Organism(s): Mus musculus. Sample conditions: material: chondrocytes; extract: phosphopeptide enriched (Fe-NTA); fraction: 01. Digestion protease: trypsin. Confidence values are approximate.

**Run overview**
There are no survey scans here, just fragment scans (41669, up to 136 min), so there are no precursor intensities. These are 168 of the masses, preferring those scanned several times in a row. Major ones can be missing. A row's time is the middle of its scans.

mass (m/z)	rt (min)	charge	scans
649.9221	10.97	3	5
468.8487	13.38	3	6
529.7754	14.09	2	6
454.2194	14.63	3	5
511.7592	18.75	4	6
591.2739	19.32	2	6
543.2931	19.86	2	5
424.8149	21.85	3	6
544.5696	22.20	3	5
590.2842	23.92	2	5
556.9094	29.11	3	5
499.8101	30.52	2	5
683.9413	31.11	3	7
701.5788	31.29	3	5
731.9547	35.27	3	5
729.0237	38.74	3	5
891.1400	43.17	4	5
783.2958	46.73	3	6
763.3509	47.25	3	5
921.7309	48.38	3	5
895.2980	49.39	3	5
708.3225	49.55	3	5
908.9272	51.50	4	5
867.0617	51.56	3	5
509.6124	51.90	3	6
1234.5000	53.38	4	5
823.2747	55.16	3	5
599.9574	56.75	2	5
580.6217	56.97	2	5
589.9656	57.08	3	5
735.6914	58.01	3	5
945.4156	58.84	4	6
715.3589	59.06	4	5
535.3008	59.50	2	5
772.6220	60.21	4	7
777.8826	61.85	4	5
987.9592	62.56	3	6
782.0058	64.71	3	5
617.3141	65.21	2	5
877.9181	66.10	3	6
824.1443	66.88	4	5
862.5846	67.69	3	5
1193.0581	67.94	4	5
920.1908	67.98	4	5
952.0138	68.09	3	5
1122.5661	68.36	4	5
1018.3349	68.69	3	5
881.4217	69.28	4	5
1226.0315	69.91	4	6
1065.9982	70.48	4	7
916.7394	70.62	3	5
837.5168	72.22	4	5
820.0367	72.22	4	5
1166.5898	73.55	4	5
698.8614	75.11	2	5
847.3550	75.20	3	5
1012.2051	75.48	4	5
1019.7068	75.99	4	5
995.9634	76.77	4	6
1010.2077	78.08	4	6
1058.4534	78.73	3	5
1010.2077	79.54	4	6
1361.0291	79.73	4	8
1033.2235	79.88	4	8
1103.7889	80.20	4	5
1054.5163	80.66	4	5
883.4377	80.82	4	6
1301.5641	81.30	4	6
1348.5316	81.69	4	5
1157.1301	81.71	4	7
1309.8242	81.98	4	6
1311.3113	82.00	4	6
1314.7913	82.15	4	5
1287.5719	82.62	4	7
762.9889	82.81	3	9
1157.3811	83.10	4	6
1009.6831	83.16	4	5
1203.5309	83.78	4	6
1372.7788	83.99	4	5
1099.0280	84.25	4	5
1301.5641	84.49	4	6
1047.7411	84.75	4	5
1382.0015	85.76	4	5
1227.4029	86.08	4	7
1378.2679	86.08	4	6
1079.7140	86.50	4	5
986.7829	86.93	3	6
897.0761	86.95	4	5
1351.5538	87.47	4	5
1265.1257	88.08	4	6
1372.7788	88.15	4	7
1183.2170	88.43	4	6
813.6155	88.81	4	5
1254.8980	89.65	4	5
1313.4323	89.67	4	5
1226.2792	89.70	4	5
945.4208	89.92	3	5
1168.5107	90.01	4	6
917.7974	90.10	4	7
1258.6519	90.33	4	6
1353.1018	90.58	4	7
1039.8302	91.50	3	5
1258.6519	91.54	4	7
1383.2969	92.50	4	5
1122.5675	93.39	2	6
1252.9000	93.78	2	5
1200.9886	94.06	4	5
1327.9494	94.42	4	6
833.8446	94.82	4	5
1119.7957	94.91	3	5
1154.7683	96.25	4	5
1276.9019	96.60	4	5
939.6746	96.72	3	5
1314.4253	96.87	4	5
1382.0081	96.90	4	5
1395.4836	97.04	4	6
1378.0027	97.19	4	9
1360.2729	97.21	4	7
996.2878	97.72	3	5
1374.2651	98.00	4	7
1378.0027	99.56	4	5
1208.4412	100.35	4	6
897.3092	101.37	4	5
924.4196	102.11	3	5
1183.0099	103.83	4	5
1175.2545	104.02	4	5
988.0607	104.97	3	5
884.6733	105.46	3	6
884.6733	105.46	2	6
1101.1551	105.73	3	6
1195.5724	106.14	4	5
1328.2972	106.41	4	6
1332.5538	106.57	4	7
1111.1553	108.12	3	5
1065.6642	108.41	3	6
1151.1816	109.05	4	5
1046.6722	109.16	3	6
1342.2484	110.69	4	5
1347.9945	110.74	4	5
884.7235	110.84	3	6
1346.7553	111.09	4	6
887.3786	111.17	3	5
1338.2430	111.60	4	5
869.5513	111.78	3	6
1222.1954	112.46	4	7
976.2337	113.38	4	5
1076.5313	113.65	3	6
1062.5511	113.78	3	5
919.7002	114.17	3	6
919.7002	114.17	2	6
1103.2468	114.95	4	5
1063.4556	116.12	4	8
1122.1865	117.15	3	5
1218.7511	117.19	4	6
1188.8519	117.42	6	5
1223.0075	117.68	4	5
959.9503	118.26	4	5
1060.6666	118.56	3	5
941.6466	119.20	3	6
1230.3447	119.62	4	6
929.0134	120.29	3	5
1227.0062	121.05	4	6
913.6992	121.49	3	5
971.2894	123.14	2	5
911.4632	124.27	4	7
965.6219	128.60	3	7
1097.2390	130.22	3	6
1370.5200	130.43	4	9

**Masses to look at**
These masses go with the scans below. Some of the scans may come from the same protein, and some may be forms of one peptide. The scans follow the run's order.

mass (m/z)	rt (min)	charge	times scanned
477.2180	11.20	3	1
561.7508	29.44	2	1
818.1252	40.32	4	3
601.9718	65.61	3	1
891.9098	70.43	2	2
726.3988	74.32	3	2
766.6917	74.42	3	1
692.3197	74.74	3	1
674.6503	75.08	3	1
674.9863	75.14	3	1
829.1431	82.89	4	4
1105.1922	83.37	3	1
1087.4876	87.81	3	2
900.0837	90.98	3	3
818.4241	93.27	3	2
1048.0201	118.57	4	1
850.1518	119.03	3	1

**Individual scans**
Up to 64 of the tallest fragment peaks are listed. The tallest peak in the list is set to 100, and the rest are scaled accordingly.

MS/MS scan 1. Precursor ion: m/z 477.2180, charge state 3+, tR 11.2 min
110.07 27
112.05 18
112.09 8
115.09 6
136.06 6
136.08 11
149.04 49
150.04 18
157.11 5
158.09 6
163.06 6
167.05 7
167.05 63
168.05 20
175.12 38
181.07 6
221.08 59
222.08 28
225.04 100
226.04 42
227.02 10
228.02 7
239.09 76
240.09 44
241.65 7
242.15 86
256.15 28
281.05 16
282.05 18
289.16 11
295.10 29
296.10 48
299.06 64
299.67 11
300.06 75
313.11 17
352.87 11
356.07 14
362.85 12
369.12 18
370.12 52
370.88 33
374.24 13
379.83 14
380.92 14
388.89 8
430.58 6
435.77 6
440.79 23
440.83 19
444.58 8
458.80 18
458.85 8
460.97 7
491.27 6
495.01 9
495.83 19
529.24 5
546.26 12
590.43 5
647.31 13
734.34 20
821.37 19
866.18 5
Assigned peaks: 175.12 (y1+ +R), 289.16 (y2+ +N), 546.26 (y4+ +QE), 647.31 (y5+ +T), 734.34 (y6+ +S), 821.37 (y7+ +S), 157.11 (y1-H2O+), 158.09 (y1-NH3+), 529.24 (y4-NH3+), 256.15 (b2-H3PO4++), 299.67 (b3-H3PO4++), 110.07 (imm(H)), 112.09 (imm(R-NH3))
Candidates:
1. (+304.21)-S(+79.97)HSSTQENR (probable)

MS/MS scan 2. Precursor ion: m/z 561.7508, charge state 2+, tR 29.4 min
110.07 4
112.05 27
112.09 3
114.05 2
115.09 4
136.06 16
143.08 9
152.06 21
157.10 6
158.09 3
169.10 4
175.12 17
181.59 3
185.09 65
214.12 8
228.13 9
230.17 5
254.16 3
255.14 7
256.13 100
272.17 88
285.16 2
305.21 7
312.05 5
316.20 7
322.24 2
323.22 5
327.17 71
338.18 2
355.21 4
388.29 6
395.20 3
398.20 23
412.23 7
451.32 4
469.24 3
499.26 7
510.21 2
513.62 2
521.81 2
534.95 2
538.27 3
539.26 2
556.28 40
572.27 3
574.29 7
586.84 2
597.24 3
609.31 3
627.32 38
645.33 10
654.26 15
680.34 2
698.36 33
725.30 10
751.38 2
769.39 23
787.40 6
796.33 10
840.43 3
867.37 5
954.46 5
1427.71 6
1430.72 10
Assigned peaks: 175.12 (y1+ +R), 272.17 (y2+ +P), 510.21 (y4+ +GT(+79.97)), 597.24 (y5+ +S), 654.26 (y6+ +G), 725.30 (y7+ +A), 796.33 (y8+ +A), 867.37 (y9+ +A), 114.05 (b1+ +(+42.01)-A), 185.09 (b2+ +A), 256.13 (b3+ +A), 327.17 (b4+ +A), 398.20 (b5+ +A), 469.24 (b6+ +A), 158.09 (y1-NH3+), 254.16 (y2-H2O+), 255.14 (y2-NH3+), 355.21 (y3-H3PO4+), 412.23 (y4-H3PO4+), 499.26 (y5-H3PO4+), 556.28 (y6-H3PO4+), 627.32 (y7-H3PO4+), 698.36 (y8-H3PO4+), 769.39 (y9-H3PO4+), 840.43 (y10-H3PO4+), 157.10 (a2+), 228.13 (a3+), 115.09 (AA-CO internal), 143.08 (AA internal), 214.12 (AAA internal), 285.16 (AAAA internal), 112.09 (imm(R-NH3))
Candidates:
1. (+42.01)-AAAAAAGSGT(+79.97)PR (secure)

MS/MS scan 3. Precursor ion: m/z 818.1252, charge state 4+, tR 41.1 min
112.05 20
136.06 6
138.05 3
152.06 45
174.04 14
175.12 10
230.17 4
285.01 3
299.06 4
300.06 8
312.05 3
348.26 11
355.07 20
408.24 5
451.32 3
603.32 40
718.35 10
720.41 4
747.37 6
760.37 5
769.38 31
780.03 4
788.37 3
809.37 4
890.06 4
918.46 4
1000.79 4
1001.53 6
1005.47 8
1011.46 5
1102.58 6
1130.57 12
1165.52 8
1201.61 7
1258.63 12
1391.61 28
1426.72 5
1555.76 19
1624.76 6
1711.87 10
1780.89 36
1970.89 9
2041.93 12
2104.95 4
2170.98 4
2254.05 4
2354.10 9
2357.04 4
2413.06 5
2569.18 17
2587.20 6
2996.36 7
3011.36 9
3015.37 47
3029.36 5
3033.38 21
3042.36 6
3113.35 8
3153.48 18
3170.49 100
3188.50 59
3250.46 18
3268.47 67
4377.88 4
Assigned peaks: 175.12 (y1+ +R), 603.32 (y6+), 718.35 (y7+ +D), 918.46 (y9+ +TV), 1165.52 (y11+ +C(+57.02)S), 1391.61 (y13+ +PE), 408.24 (b5++), 1001.53 (b7+ +GE), 1130.57 (b8+ +E), 1201.61 (b9+ +A), 1258.63 (b10+ +G), 1426.72 (b12+ +PA), 1555.76 (b13+ +E), 1711.87 (b14+ +R), 2104.95 (b17+ +S(+79.97)PE), 1970.89 (y19-H3PO4+), 2041.93 (y20-H3PO4+), 2170.98 (y21-H3PO4+), 2357.04 (y23-H3PO4+), 769.38 (b13-H2O++), 1780.89 (b15-H3PO4+), 2254.05 (b19-H3PO4+), 2569.18 (b22-H3PO4+), 1102.58 (a8+)
Candidates:
1. (+304.21)-RGPAEGEEAGPAERS(+79.97)PEC(+57.02)STVDGGSQVR (secure)

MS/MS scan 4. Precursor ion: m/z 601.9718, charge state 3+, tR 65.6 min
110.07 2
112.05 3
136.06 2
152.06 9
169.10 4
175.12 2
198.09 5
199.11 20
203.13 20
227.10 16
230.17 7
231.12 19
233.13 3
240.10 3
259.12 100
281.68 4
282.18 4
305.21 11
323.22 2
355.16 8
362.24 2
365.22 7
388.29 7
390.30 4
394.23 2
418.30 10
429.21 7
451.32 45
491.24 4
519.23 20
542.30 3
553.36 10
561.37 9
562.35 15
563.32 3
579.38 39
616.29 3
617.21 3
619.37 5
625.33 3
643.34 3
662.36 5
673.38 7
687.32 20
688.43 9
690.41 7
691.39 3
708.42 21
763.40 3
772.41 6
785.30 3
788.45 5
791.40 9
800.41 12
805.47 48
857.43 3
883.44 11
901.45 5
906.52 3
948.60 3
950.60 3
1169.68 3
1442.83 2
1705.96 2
Assigned peaks: 451.32 (y1+ +K(+304.21)), 579.38 (y2+ +Q), 708.42 (y3+ +E), 805.47 (y4+ +P), 561.37 (y2-H2O+), 562.35 (y2-NH3+), 281.68 (y2-NH3++), 690.41 (y3-H2O+), 691.39 (y3-NH3+), 788.45 (y4-NH3+), 394.23 (y4-H2O++), 1169.68 (y8-H3PO4+), 625.33 (y8-H2O++), 259.12 (b2-H2O+), 519.23 (b4-H2O+), 616.29 (b5-H2O+), 687.32 (b6-H2O+), 800.41 (b7-H2O+), 901.45 (b8-H3PO4+), 169.10 (PA internal), 199.11 (PE-CO internal), 227.10 (PE internal), 282.18 (PAL internal), 355.16 (PEQ internal), 429.21 (PYPA internal), 542.30 (PYPAL internal), 110.07 (imm(H)), 305.21 (whole tag)
Candidates:
1. (+42.01)-PHPYPALT(+79.97)PEQK(+304.21) (probable)

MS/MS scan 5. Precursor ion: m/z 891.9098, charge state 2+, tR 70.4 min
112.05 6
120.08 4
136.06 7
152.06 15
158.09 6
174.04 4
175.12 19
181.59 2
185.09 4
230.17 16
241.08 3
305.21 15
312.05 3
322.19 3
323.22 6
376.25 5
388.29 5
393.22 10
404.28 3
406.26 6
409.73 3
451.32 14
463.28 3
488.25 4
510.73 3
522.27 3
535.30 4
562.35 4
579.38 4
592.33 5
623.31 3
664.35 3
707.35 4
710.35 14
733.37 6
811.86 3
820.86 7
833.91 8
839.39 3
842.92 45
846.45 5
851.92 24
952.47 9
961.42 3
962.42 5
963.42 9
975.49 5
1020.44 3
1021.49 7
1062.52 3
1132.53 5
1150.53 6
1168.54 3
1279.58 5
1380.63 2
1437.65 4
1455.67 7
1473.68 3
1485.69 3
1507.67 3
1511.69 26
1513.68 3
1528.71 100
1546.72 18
Assigned peaks: 175.12 (y1+ +R), 322.19 (y2+ +F), 393.22 (y3+ +A), 522.27 (y4+ +E), 623.31 (y5+ +T), 710.35 (y6+ +S), 839.39 (y7+ +E), 952.47 (y8+ +L), 406.26 (b1+ +(+304.21)-T), 535.30 (b2+ +E), 664.35 (b3+ +E), 158.09 (y1-NH3+), 1021.49 (y9-H3PO4+), 1150.53 (y10-H3PO4+), 1279.58 (y11-H3PO4+), 733.37 (b4-H3PO4+), 846.45 (b5-H3PO4+), 975.49 (b6-H3PO4+), 1062.52 (b7-H3PO4+), 842.92 (parent-H3PO4++), 120.08 (imm(F)), 305.21 (whole tag)
Candidates:
1. (+304.21)-TEES(+79.97)LESTEAFR (secure)

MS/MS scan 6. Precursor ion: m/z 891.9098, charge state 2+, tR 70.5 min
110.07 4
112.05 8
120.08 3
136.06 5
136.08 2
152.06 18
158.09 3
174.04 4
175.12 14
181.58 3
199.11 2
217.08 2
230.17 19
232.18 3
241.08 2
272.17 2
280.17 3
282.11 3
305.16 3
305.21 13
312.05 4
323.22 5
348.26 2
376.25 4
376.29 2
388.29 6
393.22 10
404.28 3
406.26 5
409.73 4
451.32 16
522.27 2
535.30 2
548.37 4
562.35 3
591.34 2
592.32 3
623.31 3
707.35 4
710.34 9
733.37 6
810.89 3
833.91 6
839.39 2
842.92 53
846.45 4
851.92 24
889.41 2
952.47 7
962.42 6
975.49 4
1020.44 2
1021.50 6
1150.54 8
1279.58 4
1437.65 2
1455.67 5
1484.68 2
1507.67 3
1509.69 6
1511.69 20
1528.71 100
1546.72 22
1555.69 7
Same precursor as scan 5 and at about the same time. Recurring here: scan 5's b2+, y1+, y3+, y4+, y5+, y6+, y7+ and y8+.
Assigned peaks: 175.12 (y1+ +R), 393.22 (y3+ +AF), 522.27 (y4+ +E), 623.31 (y5+ +T), 710.34 (y6+ +S), 839.39 (y7+ +E), 952.47 (y8+ +L), 406.26 (b1+ +(+304.21)-T), 535.30 (b2+ +E), 158.09 (y1-NH3+), 305.16 (y2-NH3+), 1021.50 (y9-H3PO4+), 1150.54 (y10-H3PO4+), 1279.58 (y11-H3PO4+), 733.37 (b4-H3PO4+), 846.45 (b5-H3PO4+), 975.49 (b6-H3PO4+), 842.92 (parent-H3PO4++), 120.08 (imm(F)), 305.21 (whole tag)
Candidates:
1. (+304.21)-TEES(+79.97)LESTEAFR (secure)

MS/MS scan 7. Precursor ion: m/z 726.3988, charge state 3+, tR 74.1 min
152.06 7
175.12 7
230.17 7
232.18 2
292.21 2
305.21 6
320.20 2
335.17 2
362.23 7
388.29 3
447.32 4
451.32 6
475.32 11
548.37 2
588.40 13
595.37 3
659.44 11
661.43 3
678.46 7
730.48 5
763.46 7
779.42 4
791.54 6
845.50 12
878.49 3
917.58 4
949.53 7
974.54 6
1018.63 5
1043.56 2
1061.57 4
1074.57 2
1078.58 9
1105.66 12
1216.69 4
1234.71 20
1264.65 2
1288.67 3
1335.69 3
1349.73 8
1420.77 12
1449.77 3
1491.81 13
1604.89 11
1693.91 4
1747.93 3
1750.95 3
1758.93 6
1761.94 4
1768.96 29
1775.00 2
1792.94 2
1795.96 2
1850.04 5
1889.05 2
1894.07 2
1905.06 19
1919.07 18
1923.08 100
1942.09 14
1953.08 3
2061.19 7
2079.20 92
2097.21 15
Assigned peaks: 175.12 (y1+ +R), 678.46 (y3+ +AK(+304.21)), 791.54 (y4+ +I), 362.23 (b1+ +(+304.21)-G), 475.32 (b2+ +I), 588.40 (b3+ +L), 659.44 (b4+ +A), 730.48 (b5+ +A), 845.50 (b6+ +D), 974.54 (b7+ +E), 1061.57 (b8+ +S), 661.43 (y3-NH3+), 917.58 (y6-H3PO4+), 1018.63 (y7-H3PO4+), 1105.66 (y8-H3PO4+), 1234.71 (y9-H3PO4+), 1349.73 (y10-H3PO4+), 1420.77 (y11-H3PO4+), 1491.81 (y12-H3PO4+), 1604.89 (y13-H3PO4+), 1043.56 (b8-H2O+), 1288.67 (b11-H3PO4+), 447.32 (a2+), 305.21 (whole tag)
Candidates:
1. (+304.21)-GILAADESTGS(+79.97)IAK(+304.21)R (probable)
2. (+304.21)-GILAADEST(+79.97)GSIAK(+304.21)R (outside chance)
These differ only in where the modification sits.

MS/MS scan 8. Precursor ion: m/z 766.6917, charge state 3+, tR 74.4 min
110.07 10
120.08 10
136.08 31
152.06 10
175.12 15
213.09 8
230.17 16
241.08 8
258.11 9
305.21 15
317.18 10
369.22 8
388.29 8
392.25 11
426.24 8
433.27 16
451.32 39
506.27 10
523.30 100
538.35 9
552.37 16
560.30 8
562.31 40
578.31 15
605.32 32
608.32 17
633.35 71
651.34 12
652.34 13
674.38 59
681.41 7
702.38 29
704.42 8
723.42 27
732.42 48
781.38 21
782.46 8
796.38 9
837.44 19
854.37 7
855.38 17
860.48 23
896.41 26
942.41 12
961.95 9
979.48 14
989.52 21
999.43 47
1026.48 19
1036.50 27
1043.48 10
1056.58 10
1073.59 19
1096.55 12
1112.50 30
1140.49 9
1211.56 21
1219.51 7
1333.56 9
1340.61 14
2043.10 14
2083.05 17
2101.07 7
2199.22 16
Assigned peaks: 175.12 (y1+ +R), 369.22 (y3+ +PP), 426.24 (y4+ +G), 523.30 (y5+ +P), 652.34 (y6+ +E), 781.38 (y7+ +E), 896.41 (y8+ +D), 1043.48 (y9+ +F), 433.27 (b1+ +(+304.21)-Q), 562.31 (b2+ +E), 633.35 (b3+ +A), 732.42 (b4+ +V), 860.48 (b5+ +Q), 989.52 (b6+ +E), 506.27 (y5-NH3+), 1112.50 (y10-H3PO4+), 1211.56 (y11-H3PO4+), 1340.61 (y12-H3PO4+), 704.42 (a4+), 258.11 (QE internal), 120.08 (imm(F)), 305.21 (whole tag)
Candidates:
1. (+304.21)-QEAVQEVS(+79.97)FDEEPGPPR (secure)

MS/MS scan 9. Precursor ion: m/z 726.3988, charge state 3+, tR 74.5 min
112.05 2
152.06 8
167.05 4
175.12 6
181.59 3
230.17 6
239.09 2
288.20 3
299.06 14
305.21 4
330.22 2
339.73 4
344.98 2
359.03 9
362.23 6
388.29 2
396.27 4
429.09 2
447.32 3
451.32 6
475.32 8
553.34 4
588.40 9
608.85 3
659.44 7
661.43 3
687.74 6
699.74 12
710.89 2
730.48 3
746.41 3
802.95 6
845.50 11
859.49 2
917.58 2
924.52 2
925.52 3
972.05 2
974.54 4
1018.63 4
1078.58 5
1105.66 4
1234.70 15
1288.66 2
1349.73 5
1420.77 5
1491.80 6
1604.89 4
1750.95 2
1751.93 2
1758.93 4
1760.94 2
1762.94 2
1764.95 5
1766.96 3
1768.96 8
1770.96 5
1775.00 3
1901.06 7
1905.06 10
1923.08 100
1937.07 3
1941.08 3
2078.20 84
The same precursor as scan 7 and at about the same time. The peaks in common include that scan's b1+, b2+, b3+, b4+, b5+, b6+, b7+ and y1+.
Assigned peaks: 175.12 (y1+ +R), 339.73 (y3++ +AK(+304.21)), 396.27 (y4++ +I), 362.23 (b1+ +(+304.21)-G), 475.32 (b2+ +I), 588.40 (b3+ +L), 659.44 (b4+ +A), 730.48 (b5+ +A), 845.50 (b6+ +D), 974.54 (b7+ +E), 661.43 (y3-NH3+), 917.58 (y6-H3PO4+), 1018.63 (y7-H3PO4+), 1105.66 (y8-H3PO4+), 553.34 (y8-H3PO4++), 1234.70 (y9-H3PO4+), 1349.73 (y10-H3PO4+), 1420.77 (y11-H3PO4+), 710.89 (y11-H3PO4++), 1491.80 (y12-H3PO4+), 746.41 (y12-H3PO4++), 1604.89 (y13-H3PO4+), 802.95 (y13-H3PO4++), 859.49 (y14-H3PO4++), 1288.66 (b11-H3PO4+), 447.32 (a2+), 305.21 (whole tag)
Candidates:
1. (+304.21)-GILAADESTGS(+79.97)IAK(+304.21)R (favoured)
2. (+304.21)-GILAADEST(+79.97)GSIAK(+304.21)R (outside chance)
These differ only in where the modification sits.

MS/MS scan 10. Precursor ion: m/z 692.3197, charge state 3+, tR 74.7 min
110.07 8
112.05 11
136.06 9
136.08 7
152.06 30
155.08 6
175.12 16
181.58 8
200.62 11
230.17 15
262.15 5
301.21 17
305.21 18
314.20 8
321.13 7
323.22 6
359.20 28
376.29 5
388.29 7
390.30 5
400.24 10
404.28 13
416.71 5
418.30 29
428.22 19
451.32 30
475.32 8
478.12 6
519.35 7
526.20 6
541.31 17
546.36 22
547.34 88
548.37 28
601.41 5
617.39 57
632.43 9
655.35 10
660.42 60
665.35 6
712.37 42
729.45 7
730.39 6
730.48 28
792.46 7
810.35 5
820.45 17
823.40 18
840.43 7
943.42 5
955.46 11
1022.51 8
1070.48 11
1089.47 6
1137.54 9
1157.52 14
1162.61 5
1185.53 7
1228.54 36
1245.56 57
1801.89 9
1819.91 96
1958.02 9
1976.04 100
Assigned peaks: 175.12 (y1+ +R), 262.15 (y2+ +S), 359.20 (y3+ +P), 526.20 (y4+ +S(+79.97)), 810.35 (y7+ +GNL), 418.30 (b1+ +(+304.21)-L), 547.34 (b2+ +E), 660.42 (b3+ +I), 820.45 (b4+ +C(+57.02)), 1022.51 (b6+ +SD), 1137.54 (b7+ +D), 428.22 (y4-H3PO4+), 541.31 (y5-H3PO4+), 655.35 (y6-H3PO4+), 712.37 (y7-H3PO4+), 840.43 (y8-H3PO4+), 955.46 (y9-H3PO4+), 1070.48 (y10-H3PO4+), 1157.52 (y11-H3PO4+), 390.30 (a1+), 519.35 (a2+), 632.43 (a3+), 792.46 (a4+), 478.12 (C(+57.02)SDD internal), 305.21 (whole tag)
Candidates:
1. (+304.21)-LEIC(+57.02)SDDQGNLS(+79.97)PSR (secure)

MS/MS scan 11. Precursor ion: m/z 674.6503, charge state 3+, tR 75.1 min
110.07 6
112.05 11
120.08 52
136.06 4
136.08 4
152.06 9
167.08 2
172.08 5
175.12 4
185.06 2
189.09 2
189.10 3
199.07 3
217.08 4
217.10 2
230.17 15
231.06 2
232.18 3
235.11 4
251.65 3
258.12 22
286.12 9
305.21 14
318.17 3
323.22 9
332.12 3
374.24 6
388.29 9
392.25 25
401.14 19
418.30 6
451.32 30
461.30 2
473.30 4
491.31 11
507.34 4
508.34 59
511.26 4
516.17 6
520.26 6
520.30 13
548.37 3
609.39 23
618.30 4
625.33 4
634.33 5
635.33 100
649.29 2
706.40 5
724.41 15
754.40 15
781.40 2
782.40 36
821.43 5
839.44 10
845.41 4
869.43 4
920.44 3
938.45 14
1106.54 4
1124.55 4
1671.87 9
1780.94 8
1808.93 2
Assigned peaks: 451.32 (y1+ +K(+304.21)), 508.34 (y2+ +G), 609.39 (y3+ +T), 724.41 (y4+ +D), 839.44 (y5+ +D), 392.25 (b1+ +(+304.21)-S), 520.30 (b2+ +Q), 635.33 (b3+ +D), 782.40 (b4+ +F), 869.43 (b5+ +S), 491.31 (y2-NH3+), 706.40 (y4-H2O+), 821.43 (y5-H2O+), 618.30 (b3-NH3+), 938.45 (b6-H3PO4+), 754.40 (a4+), 189.09 (DT-CO internal), 199.07 (DT-H2O internal), 217.08 (DT internal), 217.10 (FS-H2O internal), 231.06 (DD internal), 235.11 (FS internal), 120.08 (imm(F)), 305.21 (whole tag)
Candidates:
1. (+304.21)-SQDFSS(+79.97)FDDTGK(+304.21) (secure)

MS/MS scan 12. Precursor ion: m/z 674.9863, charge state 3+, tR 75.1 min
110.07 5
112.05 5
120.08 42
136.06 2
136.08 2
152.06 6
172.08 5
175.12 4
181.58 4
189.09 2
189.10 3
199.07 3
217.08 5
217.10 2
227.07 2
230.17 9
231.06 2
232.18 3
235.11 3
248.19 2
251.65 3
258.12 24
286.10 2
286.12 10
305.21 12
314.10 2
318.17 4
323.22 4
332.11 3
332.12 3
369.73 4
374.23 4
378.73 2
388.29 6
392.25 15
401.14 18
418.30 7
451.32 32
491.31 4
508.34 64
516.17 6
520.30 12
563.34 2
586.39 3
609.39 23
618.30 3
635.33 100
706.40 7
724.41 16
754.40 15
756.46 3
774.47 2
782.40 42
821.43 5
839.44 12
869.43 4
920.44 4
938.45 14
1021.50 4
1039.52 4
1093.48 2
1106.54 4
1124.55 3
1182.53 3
Assigned peaks: 451.32 (y1+ +K(+304.21)), 508.34 (y2+ +G), 609.39 (y3+ +T), 724.41 (y4+ +D), 839.44 (y5+ +D), 392.25 (b1+ +(+304.21)-S), 520.30 (b2+ +Q), 635.33 (b3+ +D), 782.40 (b4+ +F), 869.43 (b5+ +S), 491.31 (y2-NH3+), 706.40 (y4-H2O+), 821.43 (y5-H2O+), 618.30 (b3-NH3+), 938.45 (b6-H3PO4+), 754.40 (a4+), 189.09 (DT-CO internal), 199.07 (DT-H2O internal), 217.08 (DT internal), 217.10 (FS-H2O internal), 231.06 (DD internal), 235.11 (FS internal), 314.10 (DDT-H2O internal), 332.11 (DDT internal), 120.08 (imm(F)), 305.21 (whole tag)
Candidates:
1. (+304.21)-SQDFSS(+79.97)FDDTGK(+304.21) at M+1 (probable)

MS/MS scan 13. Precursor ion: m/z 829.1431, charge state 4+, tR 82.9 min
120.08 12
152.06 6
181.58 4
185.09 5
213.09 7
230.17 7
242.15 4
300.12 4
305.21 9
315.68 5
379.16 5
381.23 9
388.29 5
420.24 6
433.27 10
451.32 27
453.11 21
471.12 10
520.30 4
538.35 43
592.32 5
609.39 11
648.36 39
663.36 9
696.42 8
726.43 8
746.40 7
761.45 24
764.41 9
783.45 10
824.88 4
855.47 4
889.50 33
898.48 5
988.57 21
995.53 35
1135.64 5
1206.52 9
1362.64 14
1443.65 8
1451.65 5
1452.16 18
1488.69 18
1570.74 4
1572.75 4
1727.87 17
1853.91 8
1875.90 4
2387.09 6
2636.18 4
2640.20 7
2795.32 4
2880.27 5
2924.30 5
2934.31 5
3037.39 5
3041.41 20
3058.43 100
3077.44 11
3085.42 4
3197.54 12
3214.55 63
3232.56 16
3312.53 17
Assigned peaks: 451.32 (y1+ +K(+304.21)), 538.35 (y2+ +S), 609.39 (y3+ +A), 696.42 (y4+ +S), 783.45 (y5+ +S), 898.48 (y6+ +D), 995.53 (y7+ +P), 433.27 (b1+ +(+304.21)-Q), 520.30 (b2+ +S), 648.36 (b3+ +Q), 761.45 (b4+ +I), 889.50 (b5+ +Q), 988.57 (b6+ +V), 1135.64 (b7+ +F), 824.88 (parent-NH3++++), 300.12 (PDS internal), 120.08 (imm(F)), 305.21 (whole tag)
Candidates:
1. (+304.21)-QSQIQVFEDGADTTS(+79.97)PETPDSSASK(+304.21) (uncertain)
2. (+304.21)-QSQIQVFEDGADTTSPET(+79.97)PDSSASK(+304.21) (outside chance)
3. (+304.21)-QSQIQVFEDGADTT(+79.97)SPETPDSSASK(+304.21) (outside chance)
4. (+304.21)-QSQIQVFEDGADT(+79.97)TSPETPDSSASK(+304.21) (outside chance)
These differ only in where the modification sits.

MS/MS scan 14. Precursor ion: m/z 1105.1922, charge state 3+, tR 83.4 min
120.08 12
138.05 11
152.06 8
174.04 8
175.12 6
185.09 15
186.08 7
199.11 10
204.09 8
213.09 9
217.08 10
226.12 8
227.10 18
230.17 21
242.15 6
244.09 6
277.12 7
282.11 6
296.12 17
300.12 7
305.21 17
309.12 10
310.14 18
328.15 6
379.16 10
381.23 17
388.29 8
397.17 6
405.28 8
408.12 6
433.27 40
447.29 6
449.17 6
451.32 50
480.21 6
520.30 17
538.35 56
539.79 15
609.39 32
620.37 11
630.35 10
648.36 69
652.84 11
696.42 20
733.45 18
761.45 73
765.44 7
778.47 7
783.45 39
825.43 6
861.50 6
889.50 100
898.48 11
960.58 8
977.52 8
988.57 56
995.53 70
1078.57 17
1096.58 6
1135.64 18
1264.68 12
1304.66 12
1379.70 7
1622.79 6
Assigned peaks: 451.32 (y1+ +K(+304.21)), 538.35 (y2+ +S), 609.39 (y3+ +A), 696.42 (y4+ +S), 783.45 (y5+ +S), 898.48 (y6+ +D), 995.53 (y7+ +P), 433.27 (b1+ +(+304.21)-Q), 520.30 (b2+ +S), 648.36 (b3+ +Q), 761.45 (b4+ +I), 889.50 (b5+ +Q), 988.57 (b6+ +V), 1135.64 (b7+ +F), 1264.68 (b8+ +E), 1379.70 (b9+ +D), 1622.79 (b12+ +GAD), 765.44 (y5-H2O+), 977.52 (y7-H2O+), 1078.57 (y8-H3PO4+), 539.79 (y8-H3PO4++), 1304.66 (y10-H3PO4+), 652.84 (y10-H3PO4++), 630.35 (b3-H2O+), 405.28 (a1+), 620.37 (a3+), 733.45 (a4+), 861.50 (a5+), 960.58 (a6+), 185.09 (SP internal), 199.11 (PE-CO internal), 213.09 (PD internal), 217.08 (DT internal), 227.10 (PE internal), 242.15 (QI internal), 244.09 (DGA internal), 277.12 (FE internal), 282.11 (PDS-H2O internal), 300.12 (PDS internal), 408.12 (PET(+79.97) internal), 449.17 (FEDG internal), 120.08 (imm(F)), 305.21 (whole tag)
Candidates:
1. (+304.21)-QSQIQVFEDGADTTSPET(+79.97)PDSSASK(+304.21) (secure)

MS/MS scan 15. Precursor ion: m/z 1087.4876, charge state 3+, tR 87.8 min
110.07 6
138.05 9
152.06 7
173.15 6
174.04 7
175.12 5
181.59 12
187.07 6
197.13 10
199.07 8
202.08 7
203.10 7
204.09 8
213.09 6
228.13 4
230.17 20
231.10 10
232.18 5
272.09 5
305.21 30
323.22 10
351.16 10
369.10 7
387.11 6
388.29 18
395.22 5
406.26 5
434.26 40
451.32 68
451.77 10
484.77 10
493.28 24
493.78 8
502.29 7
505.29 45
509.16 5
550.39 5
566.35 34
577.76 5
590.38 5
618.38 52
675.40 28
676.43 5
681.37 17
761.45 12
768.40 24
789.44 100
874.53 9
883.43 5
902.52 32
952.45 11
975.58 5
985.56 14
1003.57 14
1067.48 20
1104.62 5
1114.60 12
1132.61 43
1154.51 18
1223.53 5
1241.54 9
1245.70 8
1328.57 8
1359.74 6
Assigned peaks: 451.32 (y1+ +K(+304.21)), 566.35 (y2+ +D), 681.37 (y3+ +D), 768.40 (y4+ +S), 883.43 (y5+ +D), 434.26 (b1+ +(+304.21)-E), 505.29 (b2+ +A), 618.38 (b3+ +L), 675.40 (b4+ +G), 789.44 (b5+ +N), 902.52 (b6+ +L), 1003.57 (b7+ +T), 1132.61 (b8+ +E), 1245.70 (b9+ +L), 1359.74 (b10+ +N), 952.45 (y6-H3PO4+), 1067.48 (y7-H3PO4+), 1154.51 (y8-H3PO4+), 577.76 (y8-H3PO4++), 1241.54 (y9-H3PO4+), 1328.57 (y10-H3PO4+), 985.56 (b7-H2O+), 1114.60 (b8-H2O+), 406.26 (a1+), 590.38 (a3+), 761.45 (a5+), 874.53 (a6+), 975.58 (a7+), 1104.62 (a8+), 187.07 (GE internal), 202.08 (NS internal), 203.10 (TE-CO internal), 213.09 (TE-H2O internal), 228.13 (NL internal), 231.10 (TE internal), 305.21 (whole tag)
Candidates:
1. (+304.21)-EALGNLTELNSSDGESSSDS(+79.97)DSDDK(+304.21) (probable)

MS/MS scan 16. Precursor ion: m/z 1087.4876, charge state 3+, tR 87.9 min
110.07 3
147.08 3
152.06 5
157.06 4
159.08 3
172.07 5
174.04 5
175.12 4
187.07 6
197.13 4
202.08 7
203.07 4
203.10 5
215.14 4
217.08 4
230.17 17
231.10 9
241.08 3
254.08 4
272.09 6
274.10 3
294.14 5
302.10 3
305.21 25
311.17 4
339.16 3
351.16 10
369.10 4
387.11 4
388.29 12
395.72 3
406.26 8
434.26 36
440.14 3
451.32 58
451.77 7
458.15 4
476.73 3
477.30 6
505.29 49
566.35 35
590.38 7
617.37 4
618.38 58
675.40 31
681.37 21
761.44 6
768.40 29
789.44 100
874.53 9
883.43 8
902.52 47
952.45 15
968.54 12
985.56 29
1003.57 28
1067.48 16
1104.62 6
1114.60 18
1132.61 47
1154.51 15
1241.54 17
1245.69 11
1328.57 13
The same precursor as scan 15 and at about the same time. Recurring here: that scan's b7+, b8+, b9+, y1+, y2+, y3+, y4+ and y5+.
Assigned peaks: 451.32 (y1+ +K(+304.21)), 566.35 (y2+ +D), 681.37 (y3+ +D), 768.40 (y4+ +S), 883.43 (y5+ +D), 434.26 (b1+ +(+304.21)-E), 505.29 (b2+ +A), 618.38 (b3+ +L), 675.40 (b4+ +G), 789.44 (b5+ +N), 902.52 (b6+ +L), 1003.57 (b7+ +T), 1132.61 (b8+ +E), 1245.69 (b9+ +L), 952.45 (y6-H3PO4+), 476.73 (y6-H3PO4++), 1067.48 (y7-H3PO4+), 1154.51 (y8-H3PO4+), 1241.54 (y9-H3PO4+), 1328.57 (y10-H3PO4+), 985.56 (b7-H2O+), 1114.60 (b8-H2O+), 406.26 (a1+), 477.30 (a2+), 590.38 (a3+), 761.44 (a5+), 874.53 (a6+), 1104.62 (a8+), 159.08 (GE-CO internal), 172.07 (GN internal), 187.07 (GE internal), 197.13 (LT-H2O internal), 202.08 (NS internal), 203.07 (SD internal), 203.10 (TE-CO internal), 215.14 (LT internal), 217.08 (ES internal), 231.10 (TE internal), 274.10 (GES internal), 302.10 (DGE internal), 305.21 (whole tag)
Candidates:
1. (+304.21)-EALGNLTELNSSDGESSSDS(+79.97)DSDDK(+304.21) (secure)

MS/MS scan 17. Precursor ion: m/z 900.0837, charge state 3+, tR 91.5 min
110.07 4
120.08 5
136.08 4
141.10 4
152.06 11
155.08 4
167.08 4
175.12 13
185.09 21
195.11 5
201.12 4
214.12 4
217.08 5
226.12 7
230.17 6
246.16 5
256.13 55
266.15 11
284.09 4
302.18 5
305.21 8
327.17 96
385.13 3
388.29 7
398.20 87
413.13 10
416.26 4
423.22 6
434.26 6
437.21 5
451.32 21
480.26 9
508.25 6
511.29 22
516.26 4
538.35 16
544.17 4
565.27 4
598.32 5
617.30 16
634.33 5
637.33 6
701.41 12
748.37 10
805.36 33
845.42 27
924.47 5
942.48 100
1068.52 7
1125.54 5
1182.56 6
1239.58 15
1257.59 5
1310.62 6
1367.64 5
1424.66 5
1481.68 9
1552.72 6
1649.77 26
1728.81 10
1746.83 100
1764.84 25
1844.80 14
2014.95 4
Assigned peaks: 451.32 (y1+ +K(+304.21)), 1424.66 (b9+), 1481.68 (b10+ +G), 1552.72 (b11+ +A), 110.07 (imm(H)), 305.21 (whole tag)
Candidates:
1. (+304.21)-HRSGS(+79.97)LC(+57.02)LEGAC(+57.02)GEAPT(+79.97)K(+304.21) (outside chance)
2. (+304.21)-HRS(+79.97)GSLC(+57.02)LEGAC(+57.02)GEAPT(+79.97)K(+304.21) (outside chance)
These differ only in where the modification sits.

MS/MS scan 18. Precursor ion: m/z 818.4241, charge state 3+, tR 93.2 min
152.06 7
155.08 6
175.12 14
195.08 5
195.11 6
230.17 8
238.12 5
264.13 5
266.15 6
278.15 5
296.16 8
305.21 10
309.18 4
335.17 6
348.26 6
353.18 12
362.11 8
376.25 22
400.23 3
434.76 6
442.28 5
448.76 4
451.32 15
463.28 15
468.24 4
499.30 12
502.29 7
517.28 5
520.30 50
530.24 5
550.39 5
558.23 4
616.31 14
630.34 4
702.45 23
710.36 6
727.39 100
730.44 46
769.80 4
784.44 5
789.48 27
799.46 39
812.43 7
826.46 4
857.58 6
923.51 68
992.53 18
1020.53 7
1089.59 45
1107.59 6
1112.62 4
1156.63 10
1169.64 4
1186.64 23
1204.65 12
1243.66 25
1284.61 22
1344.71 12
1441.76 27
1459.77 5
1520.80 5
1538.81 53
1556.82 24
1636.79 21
Assigned peaks: 175.12 (y1+ +R), 442.28 (y4+ +PAV), 499.30 (y5+ +G), 630.34 (y6+ +M), 727.39 (y7+ +P), 826.46 (y8+ +V), 923.51 (y9+ +P), 1284.61 (y12+ +PPS(+79.97)), 1636.79 (y16+), 376.25 (b1+ +(+304.21)-A), 463.28 (b2+ +S), 520.30 (b3+ +G), 730.44 (b5+ +PL), 1112.62 (b9+), 1169.64 (b10+ +G), 710.36 (y7-NH3+), 992.53 (y10-H3PO4+), 1089.59 (y11-H3PO4+), 1186.64 (y12-H3PO4+), 1243.66 (y13-H3PO4+), 1344.71 (y14-H3PO4+), 1441.76 (y15-H3PO4+), 1538.81 (y16-H3PO4+), 502.29 (b3-H2O+), 799.46 (b6-H2O+), 348.26 (a1+), 702.45 (a5+), 155.08 (GP internal), 195.11 (PP internal), 278.15 (PPT-H2O internal), 296.16 (PPT internal), 353.18 (PPTG internal), 362.11 (PPS(+79.97) internal), 558.23 (PPS(+79.97)PV internal), 305.21 (whole tag)
Candidates:
1. (+304.21)-ASGPLSPPTGPPS(+79.97)PVPMGPAVR (favoured)
2. (+304.21)-ASGPLS(+79.97)PPTGPPSPVPMGPAVR (outside chance)
These differ only in where the modification sits.

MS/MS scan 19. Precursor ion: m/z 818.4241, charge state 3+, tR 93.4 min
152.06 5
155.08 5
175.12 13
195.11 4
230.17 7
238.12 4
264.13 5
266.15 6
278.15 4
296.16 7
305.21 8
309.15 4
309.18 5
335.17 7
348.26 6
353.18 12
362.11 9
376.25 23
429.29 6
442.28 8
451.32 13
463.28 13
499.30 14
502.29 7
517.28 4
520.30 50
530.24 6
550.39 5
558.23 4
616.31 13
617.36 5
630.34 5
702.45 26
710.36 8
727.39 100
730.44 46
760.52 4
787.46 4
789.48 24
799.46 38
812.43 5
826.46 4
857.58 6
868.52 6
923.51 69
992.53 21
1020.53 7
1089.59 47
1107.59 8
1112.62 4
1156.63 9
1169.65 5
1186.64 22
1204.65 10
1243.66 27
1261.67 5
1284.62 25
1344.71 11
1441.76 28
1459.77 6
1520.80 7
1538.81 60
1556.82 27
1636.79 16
Assigned peaks: 175.12 (y1+ +R), 442.28 (y4+ +PAV), 499.30 (y5+ +G), 630.34 (y6+ +M), 727.39 (y7+ +P), 826.46 (y8+ +V), 923.51 (y9+ +P), 1284.62 (y12+ +PPS(+79.97)), 1636.79 (y16+), 376.25 (b1+ +(+304.21)-A), 463.28 (b2+ +S), 520.30 (b3+ +G), 617.36 (b4+ +P), 730.44 (b5+ +L), 1112.62 (b9+), 1169.65 (b10+ +G), 710.36 (y7-NH3+), 992.53 (y10-H3PO4+), 1089.59 (y11-H3PO4+), 1186.64 (y12-H3PO4+), 1243.66 (y13-H3PO4+), 1344.71 (y14-H3PO4+), 1441.76 (y15-H3PO4+), 1538.81 (y16-H3PO4+), 502.29 (b3-H2O+), 799.46 (b6-H2O+), 348.26 (a1+), 702.45 (a5+), 155.08 (GP internal), 195.11 (PP internal), 278.15 (PPT-H2O internal), 296.16 (PPT internal), 353.18 (PPTG internal), 362.11 (PPS(+79.97) internal), 558.23 (PPS(+79.97)PV internal), 305.21 (whole tag)
Candidates:
1. (+304.21)-ASGPLSPPTGPPS(+79.97)PVPMGPAVR (probable)
2. (+304.21)-ASGPLS(+79.97)PPTGPPSPVPMGPAVR (outside chance)
These differ only in where the modification sits.

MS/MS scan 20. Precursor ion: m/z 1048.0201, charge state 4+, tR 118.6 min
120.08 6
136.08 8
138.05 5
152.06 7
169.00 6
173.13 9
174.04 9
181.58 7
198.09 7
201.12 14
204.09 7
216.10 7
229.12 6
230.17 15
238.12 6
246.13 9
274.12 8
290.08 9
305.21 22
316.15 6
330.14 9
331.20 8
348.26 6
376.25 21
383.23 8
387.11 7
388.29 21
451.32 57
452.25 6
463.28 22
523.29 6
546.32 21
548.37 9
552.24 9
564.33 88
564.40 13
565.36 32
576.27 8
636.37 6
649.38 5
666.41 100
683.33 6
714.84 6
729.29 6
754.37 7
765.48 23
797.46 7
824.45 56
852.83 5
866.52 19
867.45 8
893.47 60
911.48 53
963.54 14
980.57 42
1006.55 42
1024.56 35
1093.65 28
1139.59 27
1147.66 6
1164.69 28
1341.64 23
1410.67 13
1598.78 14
Assigned peaks: 451.32 (y1+ +K(+304.21)), 565.36 (y2+ +N), 666.41 (y3+ +T), 765.48 (y4+ +V), 866.52 (y5+ +T), 980.57 (y6+ +N), 1093.65 (y7+ +I), 1164.69 (y8+ +A), 376.25 (b1+ +(+304.21)-A), 463.28 (b2+ +S), 564.33 (b3+ +T), 824.45 (b5+ +PY), 911.48 (b6+ +S), 1024.56 (b7+ +I), 1139.59 (b8+ +D), 1341.64 (b10+ +SD), 1598.78 (b13+ +SLG), 649.38 (y3-NH3+), 963.54 (y6-NH3+), 1147.66 (y8-NH3+), 546.32 (b3-H2O+), 893.47 (b6-H2O+), 1006.55 (b7-H2O+), 1410.67 (b11-H2O+), 348.26 (a1+), 173.13 (SI-CO internal), 198.09 (NT-H2O internal), 201.12 (SI internal), 216.10 (NT internal), 229.12 (ID internal), 246.13 (C(+57.02)I-CO internal), 274.12 (C(+57.02)I internal), 290.08 (EC(+57.02) internal), 316.15 (SID internal), 383.23 (PTLA internal), 576.27 (PYSID internal), 136.08 (imm(Y)), 305.21 (whole tag)
Candidates:
1. (+304.21)-ASTPYSIDSDSLGMEC(+57.02)IISGSAS(+79.97)PTLAINTVTNK(+304.21) (uncertain)
2. (+304.21)-ASTPYSIDSDSLGMEC(+57.02)IIS(+79.97)GSASPTLAINTVTNK(+304.21) (outside chance)
3. (+304.21)-ASTPYSIDSDSLGMEC(+57.02)IISGS(+79.97)ASPTLAINTVTNK(+304.21) (outside chance)
4. (+304.21)-ASTPYSIDSDSLGMEC(+57.02)IISGSASPT(+79.97)LAINTVTNK(+304.21) (outside chance)
These differ only in where the modification sits.

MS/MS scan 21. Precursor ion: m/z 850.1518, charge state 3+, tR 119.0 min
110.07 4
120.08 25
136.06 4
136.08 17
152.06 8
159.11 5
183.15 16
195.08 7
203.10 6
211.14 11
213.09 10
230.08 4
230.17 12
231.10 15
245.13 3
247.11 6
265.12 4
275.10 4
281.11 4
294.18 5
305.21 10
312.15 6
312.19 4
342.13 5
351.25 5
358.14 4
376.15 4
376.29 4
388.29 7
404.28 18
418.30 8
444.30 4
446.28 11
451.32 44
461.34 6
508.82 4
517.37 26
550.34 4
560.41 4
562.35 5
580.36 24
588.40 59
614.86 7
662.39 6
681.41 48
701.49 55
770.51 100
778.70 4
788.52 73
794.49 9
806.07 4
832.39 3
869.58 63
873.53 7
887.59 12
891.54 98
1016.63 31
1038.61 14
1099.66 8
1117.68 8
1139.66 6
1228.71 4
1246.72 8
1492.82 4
Assigned peaks: 451.32 (y1+ +K(+304.21)), 580.36 (y2+ +E), 681.41 (y3+ +T), 794.49 (y4+ +L), 891.54 (y5+ +P), 446.28 (y5++), 1038.61 (y6+ +F), 1139.66 (y7+ +T), 404.28 (b1+ +(+304.21)-V), 517.37 (b2+ +L), 588.40 (b3+ +A), 701.49 (b4+ +L), 788.52 (b5+ +S), 887.59 (b6+ +V), 1016.63 (b7+ +E), 1117.68 (b8+ +T), 1246.72 (b9+ +E), 562.35 (y2-H2O+), 873.53 (y5-H2O+), 770.51 (b5-H2O+), 869.58 (b6-H2O+), 1099.66 (b8-H2O+), 1228.71 (b9-H2O+), 1492.82 (b11-H2O+), 376.29 (a1+), 560.41 (a3+), 183.15 (PL-CO internal), 203.10 (ET-CO internal), 211.14 (PL internal), 213.09 (ET-H2O internal), 231.10 (ET internal), 245.13 (FP internal), 247.11 (YT-H2O internal), 265.12 (YT internal), 294.18 (PLT-H2O internal), 312.19 (PLT internal), 120.08 (imm(F)), 136.08 (imm(Y)), 305.21 (whole tag)
Candidates:
1. (+304.21)-VLALSVETEYTFPLTEK(+304.21) (secure)

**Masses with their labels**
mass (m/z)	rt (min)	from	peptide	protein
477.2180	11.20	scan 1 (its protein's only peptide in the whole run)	(+304.21)-S(+79.97)HSSTQENR	Clk4 (rests on one peptide)
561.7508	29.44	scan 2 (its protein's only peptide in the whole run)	(+42.01)-AAAAAAGSGT(+79.97)PR	Pole4 (rests on one peptide)
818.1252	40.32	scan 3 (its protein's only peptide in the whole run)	(+304.21)-RGPAEGEEAGPAERS(+79.97)PEC(+57.02)STVDGGSQVR	Ppp1r12c (rests on one peptide)
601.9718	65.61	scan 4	(+42.01)-PHPYPALT(+79.97)PEQK(+304.21)	Aldoa
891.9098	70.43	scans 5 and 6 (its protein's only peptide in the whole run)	(+304.21)-TEES(+79.97)LESTEAFR	Cabin1 (rests on one peptide)
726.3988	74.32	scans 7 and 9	(+304.21)-GILAADESTGS(+79.97)IAK(+304.21)R (site uncertain)	Aldoa
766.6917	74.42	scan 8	(+304.21)-QEAVQEVS(+79.97)FDEEPGPPR	Mast3
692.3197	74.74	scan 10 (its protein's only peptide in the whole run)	(+304.21)-LEIC(+57.02)SDDQGNLS(+79.97)PSR	Nfatc3 (rests on one peptide)
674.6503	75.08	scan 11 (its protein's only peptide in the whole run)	(+304.21)-SQDFSS(+79.97)FDDTGK(+304.21)	Nedd1 (rests on one peptide)
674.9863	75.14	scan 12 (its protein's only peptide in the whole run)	(+304.21)-SQDFSS(+79.97)FDDTGK(+304.21) at M+1	Nedd1 (rests on one peptide)
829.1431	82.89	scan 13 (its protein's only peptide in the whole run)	(+304.21)-QSQIQVFEDGADTTS(+79.97)PETPDSSASK(+304.21) (site uncertain)	Dctn1 (rests on one peptide)
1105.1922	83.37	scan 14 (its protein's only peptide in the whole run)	(+304.21)-QSQIQVFEDGADTTSPET(+79.97)PDSSASK(+304.21)	Dctn1 (rests on one peptide)
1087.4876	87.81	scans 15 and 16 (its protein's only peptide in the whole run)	(+304.21)-EALGNLTELNSSDGESSSDS(+79.97)DSDDK(+304.21)	Ptcd3 (rests on one peptide)
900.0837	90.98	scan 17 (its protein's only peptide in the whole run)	(+304.21)-HRSGS(+79.97)LC(+57.02)LEGAC(+57.02)GEAPT(+79.97)K(+304.21) (only a guess)	Ccdc185, if the peptide is right (rests on one peptide)
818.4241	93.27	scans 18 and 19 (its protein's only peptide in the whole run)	(+304.21)-ASGPLSPPTGPPS(+79.97)PVPMGPAVR (site uncertain)	Tsc2 (rests on one peptide)
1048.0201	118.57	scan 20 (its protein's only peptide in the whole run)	(+304.21)-ASTPYSIDSDSLGMEC(+57.02)IISGSAS(+79.97)PTLAINTVTNK(+304.21) (site uncertain)	Foxj3 (rests on one peptide)
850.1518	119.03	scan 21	(+304.21)-VLALSVETEYTFPLTEK(+304.21)	Rplp0

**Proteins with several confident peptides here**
- Scans 4, 7 and 9: 2 peptides of Fructose-bisphosphate aldolase A (Aldoa, P05064). These scans cover residues 2-13 and 29-43 of its 364 residues.